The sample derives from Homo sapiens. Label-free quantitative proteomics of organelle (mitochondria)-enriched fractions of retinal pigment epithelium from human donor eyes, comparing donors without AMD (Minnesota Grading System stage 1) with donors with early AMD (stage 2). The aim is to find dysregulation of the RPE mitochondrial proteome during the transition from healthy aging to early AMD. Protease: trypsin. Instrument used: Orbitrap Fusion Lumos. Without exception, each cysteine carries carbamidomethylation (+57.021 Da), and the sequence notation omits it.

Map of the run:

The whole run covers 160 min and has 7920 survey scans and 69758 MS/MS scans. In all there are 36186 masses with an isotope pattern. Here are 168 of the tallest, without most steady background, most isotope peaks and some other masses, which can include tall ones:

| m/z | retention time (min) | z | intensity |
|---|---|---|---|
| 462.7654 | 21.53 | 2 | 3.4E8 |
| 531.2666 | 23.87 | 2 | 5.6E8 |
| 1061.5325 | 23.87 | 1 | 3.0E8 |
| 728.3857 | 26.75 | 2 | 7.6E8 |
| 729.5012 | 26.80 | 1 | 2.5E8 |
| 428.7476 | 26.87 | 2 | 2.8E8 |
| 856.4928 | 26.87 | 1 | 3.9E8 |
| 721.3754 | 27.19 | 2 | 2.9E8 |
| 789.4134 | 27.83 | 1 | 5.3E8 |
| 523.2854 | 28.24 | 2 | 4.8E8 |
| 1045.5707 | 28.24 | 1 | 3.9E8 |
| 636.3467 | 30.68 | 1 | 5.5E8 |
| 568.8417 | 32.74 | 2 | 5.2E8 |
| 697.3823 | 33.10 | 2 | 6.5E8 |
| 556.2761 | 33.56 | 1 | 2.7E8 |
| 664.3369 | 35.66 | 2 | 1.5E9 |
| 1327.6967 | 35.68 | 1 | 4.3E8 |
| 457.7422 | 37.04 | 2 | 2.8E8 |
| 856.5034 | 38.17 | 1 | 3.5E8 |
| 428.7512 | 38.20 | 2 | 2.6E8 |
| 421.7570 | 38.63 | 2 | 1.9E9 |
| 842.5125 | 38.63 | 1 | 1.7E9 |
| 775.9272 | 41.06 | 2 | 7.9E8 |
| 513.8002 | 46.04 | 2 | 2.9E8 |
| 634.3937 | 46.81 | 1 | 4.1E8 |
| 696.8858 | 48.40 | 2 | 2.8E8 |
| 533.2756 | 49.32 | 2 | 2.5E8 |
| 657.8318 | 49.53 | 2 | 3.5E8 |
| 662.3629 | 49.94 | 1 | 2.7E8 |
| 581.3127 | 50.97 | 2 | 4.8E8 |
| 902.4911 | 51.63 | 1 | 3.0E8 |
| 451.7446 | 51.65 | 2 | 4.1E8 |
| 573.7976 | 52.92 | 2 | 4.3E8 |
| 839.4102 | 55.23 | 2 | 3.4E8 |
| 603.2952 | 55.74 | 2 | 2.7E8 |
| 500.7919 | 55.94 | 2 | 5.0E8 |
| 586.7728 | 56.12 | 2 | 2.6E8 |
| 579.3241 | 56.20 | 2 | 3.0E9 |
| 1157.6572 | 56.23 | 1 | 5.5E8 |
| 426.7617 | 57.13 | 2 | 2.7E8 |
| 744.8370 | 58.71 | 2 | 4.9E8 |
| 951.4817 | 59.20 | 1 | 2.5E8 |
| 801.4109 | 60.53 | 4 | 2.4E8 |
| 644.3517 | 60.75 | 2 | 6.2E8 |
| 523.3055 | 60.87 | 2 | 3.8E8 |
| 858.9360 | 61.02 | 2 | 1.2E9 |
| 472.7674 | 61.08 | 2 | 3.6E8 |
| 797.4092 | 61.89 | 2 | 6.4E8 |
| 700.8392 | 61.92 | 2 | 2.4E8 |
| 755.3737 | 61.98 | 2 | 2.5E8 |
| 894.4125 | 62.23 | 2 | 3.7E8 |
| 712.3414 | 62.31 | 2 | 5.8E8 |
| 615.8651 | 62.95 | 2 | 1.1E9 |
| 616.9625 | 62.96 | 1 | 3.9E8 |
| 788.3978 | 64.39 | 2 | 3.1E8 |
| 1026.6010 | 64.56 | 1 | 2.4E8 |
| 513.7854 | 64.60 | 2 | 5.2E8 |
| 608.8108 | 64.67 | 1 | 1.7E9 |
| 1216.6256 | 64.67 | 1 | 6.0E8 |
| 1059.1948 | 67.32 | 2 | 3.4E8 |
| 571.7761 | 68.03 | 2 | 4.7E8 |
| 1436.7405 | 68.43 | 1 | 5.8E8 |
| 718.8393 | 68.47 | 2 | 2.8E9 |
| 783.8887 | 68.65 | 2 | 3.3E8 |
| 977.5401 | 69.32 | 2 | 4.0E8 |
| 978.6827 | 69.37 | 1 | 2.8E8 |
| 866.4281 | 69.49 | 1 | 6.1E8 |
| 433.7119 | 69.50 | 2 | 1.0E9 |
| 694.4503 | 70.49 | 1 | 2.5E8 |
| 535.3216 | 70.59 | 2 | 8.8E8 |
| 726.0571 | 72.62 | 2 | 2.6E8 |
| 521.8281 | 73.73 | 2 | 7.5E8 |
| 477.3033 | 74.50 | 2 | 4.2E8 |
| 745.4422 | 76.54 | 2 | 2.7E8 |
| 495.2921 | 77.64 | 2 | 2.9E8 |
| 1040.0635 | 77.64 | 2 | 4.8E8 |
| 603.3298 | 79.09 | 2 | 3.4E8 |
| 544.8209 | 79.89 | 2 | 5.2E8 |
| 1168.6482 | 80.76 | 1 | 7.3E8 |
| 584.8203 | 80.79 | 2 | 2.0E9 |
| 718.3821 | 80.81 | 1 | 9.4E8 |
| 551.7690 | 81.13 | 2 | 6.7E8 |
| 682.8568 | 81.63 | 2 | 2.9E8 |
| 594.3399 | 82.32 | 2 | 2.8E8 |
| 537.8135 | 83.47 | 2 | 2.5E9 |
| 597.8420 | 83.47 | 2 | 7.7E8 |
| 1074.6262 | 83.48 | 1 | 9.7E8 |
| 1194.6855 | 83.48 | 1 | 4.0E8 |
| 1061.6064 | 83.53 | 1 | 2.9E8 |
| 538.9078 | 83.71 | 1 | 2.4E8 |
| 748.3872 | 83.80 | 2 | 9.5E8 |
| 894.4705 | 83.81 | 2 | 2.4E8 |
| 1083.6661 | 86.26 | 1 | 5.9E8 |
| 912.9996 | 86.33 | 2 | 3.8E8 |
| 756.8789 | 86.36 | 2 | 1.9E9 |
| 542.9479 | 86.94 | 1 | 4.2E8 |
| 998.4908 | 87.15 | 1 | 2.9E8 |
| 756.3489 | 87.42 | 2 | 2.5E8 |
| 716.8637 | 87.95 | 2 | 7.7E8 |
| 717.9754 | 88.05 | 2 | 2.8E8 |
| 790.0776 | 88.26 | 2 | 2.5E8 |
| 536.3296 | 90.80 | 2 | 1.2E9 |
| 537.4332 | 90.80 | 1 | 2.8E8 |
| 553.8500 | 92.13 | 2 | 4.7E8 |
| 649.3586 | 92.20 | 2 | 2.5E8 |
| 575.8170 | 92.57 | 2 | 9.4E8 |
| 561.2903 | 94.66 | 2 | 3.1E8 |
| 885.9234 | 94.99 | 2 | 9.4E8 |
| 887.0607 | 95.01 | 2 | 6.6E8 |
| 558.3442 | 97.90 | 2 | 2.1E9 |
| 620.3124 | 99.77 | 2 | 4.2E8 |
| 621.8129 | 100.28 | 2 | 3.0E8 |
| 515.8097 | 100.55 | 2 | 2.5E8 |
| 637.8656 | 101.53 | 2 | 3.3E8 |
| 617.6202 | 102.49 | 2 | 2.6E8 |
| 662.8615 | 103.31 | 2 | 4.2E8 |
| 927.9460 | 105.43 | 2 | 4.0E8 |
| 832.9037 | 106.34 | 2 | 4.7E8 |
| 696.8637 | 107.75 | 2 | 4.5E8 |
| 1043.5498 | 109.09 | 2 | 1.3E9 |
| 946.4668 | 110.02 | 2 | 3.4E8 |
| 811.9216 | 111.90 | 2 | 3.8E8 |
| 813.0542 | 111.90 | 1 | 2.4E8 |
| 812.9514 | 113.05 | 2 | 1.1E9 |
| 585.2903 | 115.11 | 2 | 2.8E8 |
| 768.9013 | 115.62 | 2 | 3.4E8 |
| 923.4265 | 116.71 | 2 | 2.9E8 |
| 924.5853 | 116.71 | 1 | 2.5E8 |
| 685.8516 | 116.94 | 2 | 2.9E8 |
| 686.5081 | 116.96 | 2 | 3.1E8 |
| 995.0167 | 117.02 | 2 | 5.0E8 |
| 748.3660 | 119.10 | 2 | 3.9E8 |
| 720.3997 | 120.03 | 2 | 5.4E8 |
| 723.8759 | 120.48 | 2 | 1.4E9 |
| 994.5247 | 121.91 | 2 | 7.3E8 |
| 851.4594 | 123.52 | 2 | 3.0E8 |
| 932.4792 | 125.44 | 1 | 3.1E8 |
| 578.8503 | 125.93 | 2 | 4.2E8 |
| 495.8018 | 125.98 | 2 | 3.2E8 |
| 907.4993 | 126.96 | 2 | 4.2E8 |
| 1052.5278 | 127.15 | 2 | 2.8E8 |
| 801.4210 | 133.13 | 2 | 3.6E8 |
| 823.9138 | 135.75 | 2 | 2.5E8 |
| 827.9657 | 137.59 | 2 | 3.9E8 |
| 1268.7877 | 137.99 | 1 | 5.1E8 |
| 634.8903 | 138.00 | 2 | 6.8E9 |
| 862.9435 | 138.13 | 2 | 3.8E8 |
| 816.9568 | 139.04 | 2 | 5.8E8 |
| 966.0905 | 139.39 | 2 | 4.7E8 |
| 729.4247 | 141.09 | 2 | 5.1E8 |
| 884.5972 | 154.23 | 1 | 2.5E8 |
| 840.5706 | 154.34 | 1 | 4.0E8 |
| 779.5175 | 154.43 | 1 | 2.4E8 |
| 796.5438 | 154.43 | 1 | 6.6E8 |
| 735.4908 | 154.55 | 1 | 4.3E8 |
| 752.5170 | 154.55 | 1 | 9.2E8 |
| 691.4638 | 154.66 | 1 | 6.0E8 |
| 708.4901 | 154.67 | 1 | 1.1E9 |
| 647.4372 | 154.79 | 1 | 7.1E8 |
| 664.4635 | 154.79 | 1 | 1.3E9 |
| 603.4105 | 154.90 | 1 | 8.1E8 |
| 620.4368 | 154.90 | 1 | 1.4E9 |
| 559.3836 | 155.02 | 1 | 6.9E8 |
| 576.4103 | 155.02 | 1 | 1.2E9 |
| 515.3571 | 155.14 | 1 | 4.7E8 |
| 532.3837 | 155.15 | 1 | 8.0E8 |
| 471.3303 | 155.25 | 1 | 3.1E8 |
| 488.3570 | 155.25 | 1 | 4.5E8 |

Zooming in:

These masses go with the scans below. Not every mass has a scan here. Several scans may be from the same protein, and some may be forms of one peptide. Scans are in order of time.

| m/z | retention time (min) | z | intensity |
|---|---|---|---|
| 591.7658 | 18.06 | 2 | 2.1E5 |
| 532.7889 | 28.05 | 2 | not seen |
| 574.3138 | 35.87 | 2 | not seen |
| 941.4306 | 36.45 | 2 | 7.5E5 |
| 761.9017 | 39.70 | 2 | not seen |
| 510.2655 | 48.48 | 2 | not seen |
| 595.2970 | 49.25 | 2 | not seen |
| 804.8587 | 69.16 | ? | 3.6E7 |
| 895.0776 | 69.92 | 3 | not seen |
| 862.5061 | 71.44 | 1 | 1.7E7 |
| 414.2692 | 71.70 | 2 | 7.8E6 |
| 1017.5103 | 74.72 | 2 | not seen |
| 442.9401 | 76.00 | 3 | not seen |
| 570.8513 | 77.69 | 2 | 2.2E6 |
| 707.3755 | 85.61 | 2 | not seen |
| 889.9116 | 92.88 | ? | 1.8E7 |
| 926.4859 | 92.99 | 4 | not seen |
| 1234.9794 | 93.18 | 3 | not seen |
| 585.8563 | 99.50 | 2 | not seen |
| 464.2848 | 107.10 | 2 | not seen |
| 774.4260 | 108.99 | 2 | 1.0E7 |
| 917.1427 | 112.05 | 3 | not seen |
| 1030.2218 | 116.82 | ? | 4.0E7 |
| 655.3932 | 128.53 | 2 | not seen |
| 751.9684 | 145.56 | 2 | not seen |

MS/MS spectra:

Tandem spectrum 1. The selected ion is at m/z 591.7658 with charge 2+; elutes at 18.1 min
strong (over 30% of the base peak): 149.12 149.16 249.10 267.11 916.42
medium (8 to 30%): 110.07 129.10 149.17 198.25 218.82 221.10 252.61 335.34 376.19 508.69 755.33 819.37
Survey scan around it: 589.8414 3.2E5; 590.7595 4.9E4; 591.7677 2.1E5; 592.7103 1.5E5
Top candidate: EHPPSETEEK (prob. 0.60)
Source protein: Malonyl-CoA decarboxylase, mitochondrial (MLYCD, O95822), if the peptide is right
Marked peaks:
- 916.42: y8
- 267.11: b2
- 249.10: b2-H2O
- 819.37: y7
- 110.07: H immonium
- 129.10: y1-H2O

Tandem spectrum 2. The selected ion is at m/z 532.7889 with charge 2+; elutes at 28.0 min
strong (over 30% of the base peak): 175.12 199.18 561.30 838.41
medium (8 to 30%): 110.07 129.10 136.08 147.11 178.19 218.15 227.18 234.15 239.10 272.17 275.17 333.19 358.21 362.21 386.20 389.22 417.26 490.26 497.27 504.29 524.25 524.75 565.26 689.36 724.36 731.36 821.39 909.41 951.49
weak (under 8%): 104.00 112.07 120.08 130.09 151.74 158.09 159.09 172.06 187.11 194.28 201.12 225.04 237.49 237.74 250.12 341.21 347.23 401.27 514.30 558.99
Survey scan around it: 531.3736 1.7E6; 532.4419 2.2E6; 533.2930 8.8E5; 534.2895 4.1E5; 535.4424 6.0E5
Top candidate: LINYATNGAK (prob. 0.99)
Source protein: Spermatogenesis-associated protein 20 (SPATA20, Q8TB22)
Marked peaks:
- 838.41: y8
- 199.18: a2
- 561.30: y6
- 227.18: b2
- 724.36: y7
- 129.10: y1-H2O
- 490.26: y5
- 218.15: y2
- 147.11: y1
- 951.49: y9
- 821.39: y8-NH3
- 275.17: y3
- 136.08: Y immonium
- 389.22: y4
- 504.29: b4
- 201.12: y2-NH3
- 341.21: b3
- 130.09: y1-NH3

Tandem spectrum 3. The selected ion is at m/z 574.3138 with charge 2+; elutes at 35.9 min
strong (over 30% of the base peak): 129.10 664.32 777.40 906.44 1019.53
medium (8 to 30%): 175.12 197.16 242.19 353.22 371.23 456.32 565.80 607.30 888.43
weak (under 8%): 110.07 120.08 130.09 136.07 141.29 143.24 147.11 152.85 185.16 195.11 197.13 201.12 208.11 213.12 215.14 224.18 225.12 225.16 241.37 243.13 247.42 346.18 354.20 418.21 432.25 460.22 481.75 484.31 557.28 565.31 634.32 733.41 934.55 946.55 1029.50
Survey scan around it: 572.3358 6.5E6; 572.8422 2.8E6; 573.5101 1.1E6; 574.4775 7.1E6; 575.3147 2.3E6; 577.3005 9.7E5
Top candidate: KLEIGFNGNR (prob. 0.99)
Source protein: Transmembrane 9 superfamily member 3 (TM9SF3, Q9HD45)
Marked peaks:
- 906.44: y8
- 664.32: y6
- 1019.53: y9
- 777.40: y7
- 371.23: b3
- 565.80: prec-NH3²⁺
- 242.19: b2
- 607.30: y5
- 353.22: b3-H2O
- 456.32: a4
- 888.43: y8-H2O
- 175.12: y1
- 565.31: prec-H2O²⁺
- 225.16: b2-NH3
- 224.18: b2-H2O
- 484.31: b4
- 460.22: y4
- 243.13: int LE
- 354.20: b3-NH3
- 215.14: int LE-CO
- 346.18: y3
- 225.12: int LE-H2O
- 120.08: F immonium

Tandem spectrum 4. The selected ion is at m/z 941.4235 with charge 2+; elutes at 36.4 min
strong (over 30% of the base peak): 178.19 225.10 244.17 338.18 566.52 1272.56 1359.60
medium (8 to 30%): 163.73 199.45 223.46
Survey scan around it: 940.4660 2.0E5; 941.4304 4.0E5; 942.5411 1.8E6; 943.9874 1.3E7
Top candidate: SHLGQSPEGCSSYTFPK (prob. 0.90)
Source protein: Enoyl-CoA delta isomerase 2 (ECI2, O75521)
Marked peaks:
- 225.10: b2
- 338.18: b3
- 244.17: y2
- 1272.56: y11
- 1359.60: y12

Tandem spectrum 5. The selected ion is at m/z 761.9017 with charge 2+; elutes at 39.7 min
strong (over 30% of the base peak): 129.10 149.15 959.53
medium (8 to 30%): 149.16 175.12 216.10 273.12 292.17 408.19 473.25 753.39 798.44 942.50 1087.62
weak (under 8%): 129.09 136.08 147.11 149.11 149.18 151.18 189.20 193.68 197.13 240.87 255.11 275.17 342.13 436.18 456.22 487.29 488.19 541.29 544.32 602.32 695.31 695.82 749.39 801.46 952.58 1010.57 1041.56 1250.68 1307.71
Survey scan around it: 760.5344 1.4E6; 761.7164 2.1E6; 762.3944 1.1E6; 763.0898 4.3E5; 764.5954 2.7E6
Top candidate: NTGYKPLYIPSNR (prob. 0.99)
Source protein: Glucosidase 2 subunit beta (PRKCSH, P14314)
Marked peaks:
- 959.53: y8
- 216.10: b2
- 473.25: y4
- 273.12: b3
- 1087.62: y9
- 753.39: prec-NH3²⁺
- 292.17: int YK
- 175.12: y1
- 408.19: a4
- 942.50: y8-NH3
- 749.39: y6
- 544.32: y9²⁺
- 456.22: y4-NH3
- 1307.71: y11
- 1250.68: y10
- 436.18: b4
- 255.11: b3-H2O
- 487.29: int PLYI
- 136.08: Y immonium

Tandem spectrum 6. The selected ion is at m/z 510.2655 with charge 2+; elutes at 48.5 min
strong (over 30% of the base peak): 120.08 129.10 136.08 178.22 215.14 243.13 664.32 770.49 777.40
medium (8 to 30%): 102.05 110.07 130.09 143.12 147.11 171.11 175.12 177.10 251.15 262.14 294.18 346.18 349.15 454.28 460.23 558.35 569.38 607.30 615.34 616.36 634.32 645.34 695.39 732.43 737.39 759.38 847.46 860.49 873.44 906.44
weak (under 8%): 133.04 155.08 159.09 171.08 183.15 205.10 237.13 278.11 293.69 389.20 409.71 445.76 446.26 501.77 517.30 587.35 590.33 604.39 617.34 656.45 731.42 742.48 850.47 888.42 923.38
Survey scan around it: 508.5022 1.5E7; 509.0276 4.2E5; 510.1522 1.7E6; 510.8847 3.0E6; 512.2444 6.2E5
Compared with scan 3, the neutral mass is about 128.10 Da lighter. Shared peaks include that scan's y1, y3, y4, y5, y6, y7 and y8. Moved by the same mass: scan 3's b3 to 243.13 (b2 here).
Top candidate: LEIGFNGNR (prob. 0.99)
Source protein: Transmembrane 9 superfamily member 3 (TM9SF3, Q9HD45)
Marked peaks:
- 664.32: y6
- 777.40: y7
- 243.13: b2
- 215.14: a2
- 120.08: F immonium
- 607.30: y5
- 175.12: y1
- 906.44: y8
- 177.10: int GF-CO
- 460.23: y4
- 171.11: int IG
- 143.12: int IG-CO
- 346.18: y3
- 102.05: E immonium
- 389.20: y7²⁺
- 205.10: int GF

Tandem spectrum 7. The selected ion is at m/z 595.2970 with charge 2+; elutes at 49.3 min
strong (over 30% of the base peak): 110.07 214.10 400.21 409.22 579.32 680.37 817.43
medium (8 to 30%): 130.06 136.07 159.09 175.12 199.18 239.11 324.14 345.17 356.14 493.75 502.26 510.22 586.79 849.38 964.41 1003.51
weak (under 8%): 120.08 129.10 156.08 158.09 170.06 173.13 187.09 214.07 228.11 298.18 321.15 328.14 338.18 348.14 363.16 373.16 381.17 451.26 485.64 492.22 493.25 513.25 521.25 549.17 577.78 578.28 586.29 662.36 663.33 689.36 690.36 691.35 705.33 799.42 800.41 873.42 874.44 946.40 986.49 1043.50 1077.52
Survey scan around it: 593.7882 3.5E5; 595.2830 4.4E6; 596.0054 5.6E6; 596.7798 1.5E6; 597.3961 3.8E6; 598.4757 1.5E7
Top candidate: WWHTGALYR (prob. 0.99)
Source protein: Amino acid transporter heavy chain SLC3A2 (SLC3A2, P08195)
Marked peaks:
- 817.43: y7
- 680.37: y6
- 400.21: y7-H2O²⁺
- 409.22: y7²⁺
- 579.32: y5
- 110.07: H immonium
- 345.17: a2
- 159.09: W immonium
- 175.12: y1
- 510.22: b3
- 586.79: prec-NH3²⁺
- 1003.51: y8
- 493.75: y8-NH3²⁺
- 136.07: Y immonium
- 324.14: int WH
- 502.26: y8²⁺
- 239.11: int HT
- 799.42: y7-H2O
- 493.25: y8-H2O²⁺
- 662.36: y6-H2O
- 586.29: prec-H2O²⁺
- 373.16: b2
- 321.15: y2-NH3
- 451.26: y3
- 158.09: y1-NH3
- 338.18: y2
- 492.22: b3-H2O

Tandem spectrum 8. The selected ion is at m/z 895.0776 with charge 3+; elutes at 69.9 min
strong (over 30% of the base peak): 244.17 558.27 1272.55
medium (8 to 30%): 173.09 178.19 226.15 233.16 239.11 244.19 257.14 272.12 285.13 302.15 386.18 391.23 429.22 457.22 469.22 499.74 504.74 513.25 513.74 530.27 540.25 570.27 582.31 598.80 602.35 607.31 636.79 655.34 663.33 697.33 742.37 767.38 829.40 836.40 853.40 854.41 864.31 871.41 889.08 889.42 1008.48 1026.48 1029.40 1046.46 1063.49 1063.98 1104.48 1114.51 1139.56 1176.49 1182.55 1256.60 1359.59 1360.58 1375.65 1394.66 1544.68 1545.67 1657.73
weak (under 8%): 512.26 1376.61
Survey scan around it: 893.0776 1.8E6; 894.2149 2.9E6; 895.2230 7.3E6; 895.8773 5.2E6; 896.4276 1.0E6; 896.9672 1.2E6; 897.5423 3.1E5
Compared with scan 4, the neutral mass is about 801.38 Da heavier. Recurring here: scan 4's y2, y11 and y12. Shifted by that mass: that scan's b2 to 1026.48 (b9 here), b3 to 1139.56 (b10 here).
Top candidate: ATFHTPFSHLGQSPEGCSSYTFPK (prob. 0.99)
Source protein: Enoyl-CoA delta isomerase 2 (ECI2, O75521)
Marked peaks:
- 244.17: y2
- 1272.55: y11
- 558.27: b5
- 1046.46: y9
- 457.22: b4
- 391.23: y3
- 1063.49: y19²⁺
- 429.22: a4
- 226.15: y2-H2O
- 285.13: int FH
- 1545.67: y14 M+1
- 1360.58: y12 M+1
- 871.41: b8-H2O
- 1359.59: y12
- 1544.68: y14
- 540.25: b5-H2O
- 513.74: b9²⁺
- 889.42: b8
- 239.11: int HT
- 697.33: b13-H2O²⁺
- 1139.56: b10
- 504.74: b9-H2O²⁺
- 257.14: int FH-CO
- 829.40: y7
- 655.34: y5
- 598.80: b11²⁺
- 582.31: int PFSHL
- 1008.48: b9-H2O
- 636.79: y11²⁺
- 1182.55: y21²⁺
- 386.18: int TFH
- 1026.48: b9
- 742.37: y6
- 1394.66: b13-NH3
- 302.15: b3-H2O
- 570.27: b10²⁺
- 1657.73: y15
- 173.09: b2
- 469.22: int PFSH
- 530.27: a5
- 889.08: prec-H2O³⁺

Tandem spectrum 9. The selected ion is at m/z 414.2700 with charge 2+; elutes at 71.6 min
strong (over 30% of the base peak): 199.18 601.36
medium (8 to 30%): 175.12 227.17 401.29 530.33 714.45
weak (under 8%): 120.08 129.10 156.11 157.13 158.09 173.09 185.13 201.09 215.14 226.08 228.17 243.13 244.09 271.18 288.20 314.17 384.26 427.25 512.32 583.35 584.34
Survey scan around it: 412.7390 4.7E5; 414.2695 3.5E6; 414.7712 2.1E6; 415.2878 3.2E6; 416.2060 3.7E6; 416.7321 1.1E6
Top candidate: LLAEILR (prob. 0.85) or LLAELLR (prob. 0.05) or IIAELLR (prob. 0.05)
These differ only by I and L, which have the same mass.
Source protein: Leucine-rich PPR motif-containing protein, mitochondrial (LRPPRC, P42704) (or a close relative)
Marked peaks for the leading candidate:
- 601.36: y5
- 199.18: a2
- 714.45: y6
- 530.33: y4
- 175.12: y1
- 227.17: b2
- 401.29: y3
- 314.17: int LAE
- 271.18: y2-NH3
- 201.09: int AE
- 288.20: y2
- 384.26: y3-NH3
- 185.13: int LA
- 158.09: y1-NH3
- 157.13: int LA-CO
- 173.09: int AE-CO
- 427.25: b4
- 584.34: y5-NH3
- 243.13: int EI
- 583.35: y5-H2O
- 512.32: y4-H2O
- 215.14: int EI-CO

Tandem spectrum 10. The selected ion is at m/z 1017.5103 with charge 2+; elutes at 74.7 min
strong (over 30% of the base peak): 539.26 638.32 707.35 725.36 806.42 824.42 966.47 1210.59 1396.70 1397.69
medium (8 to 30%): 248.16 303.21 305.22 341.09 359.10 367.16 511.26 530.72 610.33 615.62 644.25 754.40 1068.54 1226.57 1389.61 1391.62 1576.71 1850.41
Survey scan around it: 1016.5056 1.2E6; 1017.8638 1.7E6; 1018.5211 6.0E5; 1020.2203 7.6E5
Top candidate: VTGSGHVSVPFPDTYEITK (prob. 0.90)
Source protein: Signal peptidase complex subunit 3 (SPCS3, P61009)
Marked peaks:
- 1210.59: y10
- 539.26: b6
- 806.42: b9-H2O
- 638.32: b7
- 824.42: b9
- 966.47: y8
- 1396.70: y12
- 707.35: b8-H2O
- 725.36: b8
- 248.16: y2
- 511.26: a6
- 1068.54: b11
- 754.40: y6

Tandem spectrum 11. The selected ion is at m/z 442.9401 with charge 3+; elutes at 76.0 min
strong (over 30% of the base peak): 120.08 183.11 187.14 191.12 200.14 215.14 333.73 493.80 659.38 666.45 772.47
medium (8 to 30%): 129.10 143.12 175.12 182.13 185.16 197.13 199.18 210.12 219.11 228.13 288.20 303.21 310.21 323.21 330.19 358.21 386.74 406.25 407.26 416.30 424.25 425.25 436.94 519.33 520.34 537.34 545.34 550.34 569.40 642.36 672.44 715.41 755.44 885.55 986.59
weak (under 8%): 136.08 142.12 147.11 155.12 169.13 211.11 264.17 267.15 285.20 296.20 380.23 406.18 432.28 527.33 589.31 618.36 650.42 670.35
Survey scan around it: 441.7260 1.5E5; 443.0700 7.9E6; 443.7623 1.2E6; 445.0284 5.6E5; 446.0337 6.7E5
Top candidate: QVITLLNELKR (prob. 0.99)
Source protein: 3-ketoacyl-CoA thiolase, peroxisomal (ACAA1, P09110)
Marked peaks:
- 659.38: y5
- 772.47: y6
- 187.14: int IT-CO
- 493.80: y8²⁺
- 200.14: a2
- 215.14: int IT
- 175.12: y1
- 885.55: y7
- 545.34: y4
- 386.74: y6²⁺
- 537.34: b5-H2O
- 642.36: y5-NH3
- 416.30: y3
- 986.59: y8
- 424.25: b4-H2O
- 210.12: b2-H2O
- 303.21: y2
- 550.34: y9²⁺
- 197.13: int IT-H2O
- 228.13: b2
- 330.19: y5²⁺
- 436.94: prec-H2O³⁺
- 755.44: y6-NH3
- 323.21: b3-H2O
- 264.17: y4-H2O²⁺
- 285.20: y2-H2O
- 211.11: b2-NH3
- 527.33: y4-H2O
- 650.42: b6-H2O

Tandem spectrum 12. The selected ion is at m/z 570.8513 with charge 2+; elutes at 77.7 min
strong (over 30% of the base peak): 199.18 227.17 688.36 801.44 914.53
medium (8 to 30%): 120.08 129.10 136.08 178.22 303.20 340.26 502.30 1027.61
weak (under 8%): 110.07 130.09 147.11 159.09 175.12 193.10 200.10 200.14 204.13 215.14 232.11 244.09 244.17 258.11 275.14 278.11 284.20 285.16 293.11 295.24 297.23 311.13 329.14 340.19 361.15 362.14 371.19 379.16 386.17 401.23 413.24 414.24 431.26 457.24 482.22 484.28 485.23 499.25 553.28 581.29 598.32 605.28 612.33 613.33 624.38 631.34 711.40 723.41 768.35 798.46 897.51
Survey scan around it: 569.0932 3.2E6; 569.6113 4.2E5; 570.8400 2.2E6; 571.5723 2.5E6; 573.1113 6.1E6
Top candidate: ILLLGEAQVGK (prob. 0.99)
Source protein: Mitochondrial Rho GTPase 2 (RHOT2, Q8IXI1)
Marked peaks:
- 227.17: b2
- 199.18: a2
- 688.36: y7
- 801.44: y8
- 914.53: y9
- 340.26: b3
- 502.30: y5
- 129.10: y1-H2O
- 303.20: y3
- 1027.61: y10
- 204.13: y2
- 631.34: y6
- 431.26: y4
- 147.11: y1
- 258.11: int GEA
- 386.17: int GEAQ
- 200.10: int AQ
- 613.33: y6-H2O
- 401.23: y8²⁺
- 329.14: int EAQ
- 284.20: int LLG
- 130.09: y1-NH3
- 285.16: int QVG
- 311.13: int EAQ-H2O
- 371.19: int LGEA

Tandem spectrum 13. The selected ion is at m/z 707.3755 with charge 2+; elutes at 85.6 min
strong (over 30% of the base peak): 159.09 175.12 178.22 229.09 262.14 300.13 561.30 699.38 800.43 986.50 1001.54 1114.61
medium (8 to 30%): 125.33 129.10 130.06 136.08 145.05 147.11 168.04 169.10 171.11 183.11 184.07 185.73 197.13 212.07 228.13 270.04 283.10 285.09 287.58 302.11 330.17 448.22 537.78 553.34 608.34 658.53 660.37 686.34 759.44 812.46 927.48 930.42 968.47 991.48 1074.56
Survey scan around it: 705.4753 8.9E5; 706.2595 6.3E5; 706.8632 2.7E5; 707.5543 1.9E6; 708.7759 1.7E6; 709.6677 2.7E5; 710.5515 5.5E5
Top candidate: NNALNQVVLWDK (prob. 0.99)
Source protein: Signal peptidase complex subunit 3 (SPCS3, P61009)
Marked peaks:
- 229.09: b2
- 300.13: b3
- 561.30: y4
- 1001.54: y8
- 159.09: W immonium
- 262.14: y2
- 1114.61: y9
- 448.22: y3
- 660.37: y5
- 129.10: y1-H2O
- 212.07: b2-NH3
- 147.11: y1
- 283.10: b3-NH3
- 759.44: y6

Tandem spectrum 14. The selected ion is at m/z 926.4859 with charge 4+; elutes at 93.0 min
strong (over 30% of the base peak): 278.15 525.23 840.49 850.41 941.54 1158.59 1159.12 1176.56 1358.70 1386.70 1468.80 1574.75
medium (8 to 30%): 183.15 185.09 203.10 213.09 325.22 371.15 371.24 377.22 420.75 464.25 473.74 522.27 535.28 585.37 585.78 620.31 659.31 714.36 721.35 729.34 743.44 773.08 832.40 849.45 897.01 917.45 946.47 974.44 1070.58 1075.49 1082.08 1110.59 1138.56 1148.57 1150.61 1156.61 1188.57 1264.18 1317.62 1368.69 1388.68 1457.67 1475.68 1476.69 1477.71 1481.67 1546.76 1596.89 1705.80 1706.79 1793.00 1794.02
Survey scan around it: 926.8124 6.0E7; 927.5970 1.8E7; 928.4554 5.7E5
Top candidate: ETPGRPPDPTGAPLPGPTGDPVKPTSLETPSAPLLSR (prob. 0.90)
Source protein: Patatin-like phospholipase domain-containing protein 6 (PNPLA6, Q8IY17)
Marked peaks:
- 840.49: y8
- 1159.12: y23²⁺
- 1468.80: y14
- 525.23: int PGPTGD
- 1386.70: b14
- 850.41: b8
- 1176.56: b12
- 941.54: y9
- 1358.70: a14
- 620.31: b6-H2O
- 585.37: y5
- 1794.02: y17 M+1
- 832.40: b8-H2O
- 203.10: a2
- 420.75: y8²⁺
- 1070.58: y10
- 185.09: int PS
- 897.01: y17²⁺
- 1110.59: y22²⁺
- 743.44: y7
- 1793.00: y17
- 371.15: int DPTG
- 1368.69: b14-H2O
- 773.08: y23³⁺
- 1148.57: a12
- 1082.08: y21²⁺
- 1264.18: y25²⁺
- 325.22: int PVK
- 1150.61: y23-NH3²⁺
- 213.09: b2-H2O
- 1596.89: y15
Probable second peptide in the scan: TIRPMDMETIEASVMK, 2+, precursor 926.45. Ions: y2 278.15, b3 371.24, y3 377.22, y4 464.25, b6 714.36, b8 974.44, b9 1075.49, b10 1188.57, b11 1317.62, b13 1475.68, y13 1481.67, b14 1574.75, b15 1705.80

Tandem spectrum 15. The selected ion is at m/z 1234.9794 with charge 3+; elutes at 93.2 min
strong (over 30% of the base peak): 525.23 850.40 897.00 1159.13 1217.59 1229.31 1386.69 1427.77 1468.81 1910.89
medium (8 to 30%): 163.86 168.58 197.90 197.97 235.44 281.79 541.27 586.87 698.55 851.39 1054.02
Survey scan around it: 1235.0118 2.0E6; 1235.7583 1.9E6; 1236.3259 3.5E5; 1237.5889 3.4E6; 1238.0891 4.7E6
The same neutral mass as scan 14, at another charge and at about the same time. Recurring here: scan 14's b8, b14, y14, y17²⁺ and y23²⁺.
Top candidate: ETPGRPPDPTGAPLPGPTGDPVKPTSLETPSAPLLSR (prob. 0.60)
Source protein: Patatin-like phospholipase domain-containing protein 6 (PNPLA6, Q8IY17), if the peptide is right
Marked peaks:
- 1468.81: y14
- 850.40: b8
- 1386.69: b14
- 1229.31: prec-NH3³⁺
- 1910.89: b20
- 897.00: y17²⁺
- 1159.13: y23²⁺
- 525.23: int PGPTGD
- 541.27: b5
- 1054.02: b22²⁺

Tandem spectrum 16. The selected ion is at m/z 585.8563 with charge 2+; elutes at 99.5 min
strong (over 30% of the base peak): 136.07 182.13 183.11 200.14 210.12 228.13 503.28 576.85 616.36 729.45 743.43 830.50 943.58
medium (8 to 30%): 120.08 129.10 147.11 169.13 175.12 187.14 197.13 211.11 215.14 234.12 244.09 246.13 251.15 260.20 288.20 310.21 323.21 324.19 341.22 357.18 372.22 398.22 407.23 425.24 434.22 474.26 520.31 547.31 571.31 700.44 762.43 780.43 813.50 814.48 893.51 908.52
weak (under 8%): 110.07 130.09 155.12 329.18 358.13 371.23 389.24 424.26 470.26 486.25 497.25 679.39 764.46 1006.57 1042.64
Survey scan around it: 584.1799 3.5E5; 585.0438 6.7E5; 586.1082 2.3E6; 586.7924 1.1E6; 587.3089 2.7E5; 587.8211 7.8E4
Relative to scan 11, this peptide measures about 156.10 Da lighter. The peaks in common include scan 11's b2. Shifted by that mass: scan 11's y2 to 147.11 (y1 here), y3 to 260.20 (y2 here), y4 to 389.24 (y3 here), y5 to 503.28 (y4 here), y6 to 616.36 (y5 here).
Top candidate: QVITLLNELK (prob. 0.99)
Source protein: 3-ketoacyl-CoA thiolase, peroxisomal (ACAA1, P09110)
Marked peaks:
- 943.58: y8
- 830.50: y7
- 200.14: a2
- 616.36: y5
- 576.85: prec-H2O²⁺
- 228.13: b2
- 729.45: y6
- 210.12: b2-H2O
- 503.28: y4
- 147.11: y1
- 260.20: y2
- 425.24: b4-NH3
- 357.18: int LNE
- 187.14: int IT-CO
- 215.14: int IT
- 129.10: y1-H2O
- 893.51: b8-H2O
- 197.13: int IT-H2O
- 244.09: int NE
- 324.19: b3-NH3
- 341.22: b3
- 323.21: b3-H2O
- 211.11: b2-NH3
- 130.09: y1-NH3
- 389.24: y3
- 486.25: y4-NH3
- 470.26: int LLNE
- 424.26: b4-H2O
- 764.46: b7-H2O
- 371.23: y3-H2O
Probable second peptide in the scan: IHFPLATYAPVISAEK, 3+, precursor 586.32. Ions: b2 251.15, b3 398.22, y4 434.22, y5 547.31, b6 679.39, y7 743.43

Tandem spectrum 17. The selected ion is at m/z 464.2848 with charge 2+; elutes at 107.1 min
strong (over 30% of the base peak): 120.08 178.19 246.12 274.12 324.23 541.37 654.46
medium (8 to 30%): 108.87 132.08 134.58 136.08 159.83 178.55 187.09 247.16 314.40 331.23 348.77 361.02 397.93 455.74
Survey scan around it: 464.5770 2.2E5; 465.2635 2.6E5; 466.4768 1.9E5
Top candidate: SWLPLLAK (prob. 0.65)
Source protein: Secreted frizzled-related protein 5 (SFRP5, Q5T4F7), if the peptide is right
Marked peaks:
- 274.12: b2
- 246.12: a2
- 541.37: y5
- 654.46: y6
- 324.23: int LPL
- 331.23: y3

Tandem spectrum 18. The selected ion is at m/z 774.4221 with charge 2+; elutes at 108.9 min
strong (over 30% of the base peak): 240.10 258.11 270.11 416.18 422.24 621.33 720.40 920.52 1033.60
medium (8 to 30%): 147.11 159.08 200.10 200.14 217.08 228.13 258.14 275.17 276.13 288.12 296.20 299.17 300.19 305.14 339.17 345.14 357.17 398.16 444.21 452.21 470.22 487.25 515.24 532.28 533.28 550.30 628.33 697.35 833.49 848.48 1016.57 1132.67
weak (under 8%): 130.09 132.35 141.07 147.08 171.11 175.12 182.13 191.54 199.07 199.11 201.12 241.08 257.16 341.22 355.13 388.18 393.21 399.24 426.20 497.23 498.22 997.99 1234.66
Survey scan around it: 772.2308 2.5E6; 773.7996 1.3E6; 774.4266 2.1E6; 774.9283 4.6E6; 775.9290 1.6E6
Top candidate: ASEQVLSLVAQFQK (prob. 0.99)
Source protein: Malonyl-CoA decarboxylase, mitochondrial (MLYCD, O95822)
Marked peaks:
- 1033.60: y9
- 920.52: y8
- 621.33: y5
- 422.24: y3
- 720.40: y6
- 258.11: int EQ
- 416.18: b4
- 240.10: int EQ-H2O
- 270.11: b3-H2O
- 833.49: y7
- 550.30: y4
- 515.24: b5
- 1132.67: y10
- 345.14: int SEQ
- 276.13: int QF
- 258.14: y2-NH3
- 339.17: int EQV-H2O
- 275.17: y2
- 533.28: y4-NH3
- 217.08: int SE
- 200.10: int AQ
- 628.33: b6
- 228.13: int QV
- 147.11: y1
- 288.12: b3
- 300.19: int VLS
- 398.16: b4-H2O
- 299.17: int VAQ
- 487.25: a5
- 200.14: int QV-CO
- 159.08: b2
- 357.17: int EQV
- 697.35: b7-H2O
- 1016.57: y9-NH3
- 444.21: int SEQV
- 199.07: int SE-H2O
- 257.16: y2-H2O
- 141.07: b2-H2O
- 130.09: y1-NH3
- 171.11: int VA
- 498.22: b5-NH3
- 497.23: b5-H2O
- 201.12: int LS

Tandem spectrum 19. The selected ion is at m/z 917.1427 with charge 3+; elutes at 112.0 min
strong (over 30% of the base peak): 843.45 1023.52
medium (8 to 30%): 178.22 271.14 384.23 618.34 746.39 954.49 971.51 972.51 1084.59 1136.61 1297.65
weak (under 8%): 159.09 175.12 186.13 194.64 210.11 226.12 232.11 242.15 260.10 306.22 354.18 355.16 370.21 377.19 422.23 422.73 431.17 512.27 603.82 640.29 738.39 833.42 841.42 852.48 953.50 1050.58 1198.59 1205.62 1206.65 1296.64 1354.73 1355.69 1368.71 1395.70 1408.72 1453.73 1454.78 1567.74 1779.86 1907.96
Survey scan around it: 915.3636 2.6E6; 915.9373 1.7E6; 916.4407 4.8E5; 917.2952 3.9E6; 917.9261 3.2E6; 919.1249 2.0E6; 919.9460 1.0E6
Top candidate: NLRPEQLGDICVGNVLQPGAGAIMAR (prob. 0.99)
Source protein: 3-ketoacyl-CoA thiolase, peroxisomal (ACAA1, P09110)
Marked peaks:
- 843.45: y9
- 1023.52: b9
- 1084.59: y11
- 972.51: y10 M+1
- 971.51: y10
- 1136.61: b10
- 271.14: int VGN
- 384.23: b3
- 954.49: y10-NH3
- 618.34: y6
- 746.39: y8
- 1297.65: b11 M+1
- 833.42: b15²⁺
- 1395.70: b12
- 1354.73: y14
- 512.27: b9²⁺
- 640.29: int PEQLGD
- 1296.64: b11
- 354.18: int QPGA
- 260.10: int CV
- 738.39: b6
- 422.23: y9²⁺
- 355.16: int PEQ
- 377.19: y3
- 175.12: y1
- 232.11: int CV-CO
- 370.21: int VGNV
- 242.15: int QL
- 431.17: int CVGN
- 226.12: int QP

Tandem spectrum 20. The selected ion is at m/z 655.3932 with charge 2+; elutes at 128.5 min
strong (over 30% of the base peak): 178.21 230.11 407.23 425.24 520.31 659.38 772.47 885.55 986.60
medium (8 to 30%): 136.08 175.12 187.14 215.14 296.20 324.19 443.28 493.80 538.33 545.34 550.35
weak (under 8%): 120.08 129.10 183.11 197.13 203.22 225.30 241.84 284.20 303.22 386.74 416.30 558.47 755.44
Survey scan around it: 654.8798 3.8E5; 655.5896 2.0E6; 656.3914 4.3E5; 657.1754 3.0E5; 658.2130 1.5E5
Compared with scan 11, this peptide measures about 17.03 Da lighter. The peaks in common include that scan's y4, y5, y6, y6²⁺, y7, y8, y8²⁺ and y9²⁺.
Top candidate: (pyro)-QVITLLNELKR (prob. 0.99)
Source protein: 3-ketoacyl-CoA thiolase, peroxisomal (ACAA1, P09110)
Marked peaks:
- 772.47: y6
- 659.38: y5
- 986.60: y8
- 425.24: b4
- 885.55: y7
- 407.23: b4-H2O
- 520.31: b5-H2O
- 493.80: y8²⁺
- 175.12: y1
- 324.19: b3
- 187.14: int IT-CO
- 215.14: int IT
- 545.34: y4
- 443.28: y7²⁺
- 550.35: y9²⁺
- 296.20: a3
- 538.33: b5
- 303.22: y2
- 755.44: y6-NH3
- 386.74: y6²⁺
- 197.13: int IT-H2O
- 416.30: y3
- 183.11: a2

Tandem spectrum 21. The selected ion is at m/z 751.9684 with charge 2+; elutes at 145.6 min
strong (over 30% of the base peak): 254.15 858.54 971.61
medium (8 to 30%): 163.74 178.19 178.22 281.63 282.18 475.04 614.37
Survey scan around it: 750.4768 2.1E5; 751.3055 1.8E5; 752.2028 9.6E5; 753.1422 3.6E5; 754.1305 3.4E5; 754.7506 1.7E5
Top candidate: ATVFLLPALIFAVK (prob. 0.60)
Source protein: Prominin-1 (PROM1, O43490), if the peptide is right
Marked peaks:
- 858.54: y8
- 254.15: b3-H2O
- 971.61: y9
- 282.18: int LPA

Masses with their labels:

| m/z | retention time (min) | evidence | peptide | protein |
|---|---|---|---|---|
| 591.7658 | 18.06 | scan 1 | EHPPSETEEK (uncertain) | MLYCD, if the peptide is right |
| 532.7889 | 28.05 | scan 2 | LINYATNGAK | SPATA20 |
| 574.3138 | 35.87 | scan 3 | KLEIGFNGNR | TM9SF3 |
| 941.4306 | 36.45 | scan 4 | SHLGQSPEGCSSYTFPK | ECI2 |
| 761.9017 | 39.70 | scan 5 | NTGYKPLYIPSNR | PRKCSH |
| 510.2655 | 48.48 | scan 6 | LEIGFNGNR | TM9SF3 |
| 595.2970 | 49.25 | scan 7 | WWHTGALYR | SLC3A2 |
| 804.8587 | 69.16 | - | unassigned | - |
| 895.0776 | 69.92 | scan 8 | ATFHTPFSHLGQSPEGCSSYTFPK | ECI2 |
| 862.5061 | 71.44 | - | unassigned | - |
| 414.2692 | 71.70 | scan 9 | LLAEILR | LRPPRC (or a close relative) |
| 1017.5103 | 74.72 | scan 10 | VTGSGHVSVPFPDTYEITK | SPCS3 |
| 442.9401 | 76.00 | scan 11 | QVITLLNELKR | ACAA1 |
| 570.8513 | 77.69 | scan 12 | ILLLGEAQVGK | RHOT2 |
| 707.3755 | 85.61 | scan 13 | NNALNQVVLWDK | SPCS3 |
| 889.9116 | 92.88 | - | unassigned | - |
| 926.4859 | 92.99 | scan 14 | ETPGRPPDPTGAPLPGPTGDPVKPTSLETPSAPLLSR | PNPLA6 |
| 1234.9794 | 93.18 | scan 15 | ETPGRPPDPTGAPLPGPTGDPVKPTSLETPSAPLLSR (uncertain) | PNPLA6, if the peptide is right |
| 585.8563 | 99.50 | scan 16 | QVITLLNELK | ACAA1 |
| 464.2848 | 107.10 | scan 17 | SWLPLLAK (uncertain) | SFRP5, if the peptide is right |
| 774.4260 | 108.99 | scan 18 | ASEQVLSLVAQFQK | MLYCD |
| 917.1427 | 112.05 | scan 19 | NLRPEQLGDICVGNVLQPGAGAIMAR | ACAA1 |
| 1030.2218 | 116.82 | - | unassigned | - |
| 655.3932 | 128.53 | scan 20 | (pyro)-QVITLLNELKR | ACAA1 |
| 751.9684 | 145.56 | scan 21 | ATVFLLPALIFAVK (uncertain) | PROM1, if the peptide is right |

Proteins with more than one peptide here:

- Scans 3 and 6: 2 peptides of Transmembrane 9 superfamily member 3 (TM9SF3, Q9HD45). These scans cover residues 160-169 of its 589 residues.
- Scans 4 and 8: 2 peptides of Enoyl-CoA delta isomerase 2 (ECI2, O75521). These scans cover residues 266-289 of its 394 residues.
- Scans 10 and 13: 2 peptides of Signal peptidase complex subunit 3 (SPCS3, P61009). These scans cover residues 97-108 and 160-178 of its 180 residues.
- Scans 11, 16, 19 and 20: 3 peptides of 3-ketoacyl-CoA thiolase, peroxisomal (ACAA1, P09110). These scans cover residues 77-102 and 386-396 of its 424 residues.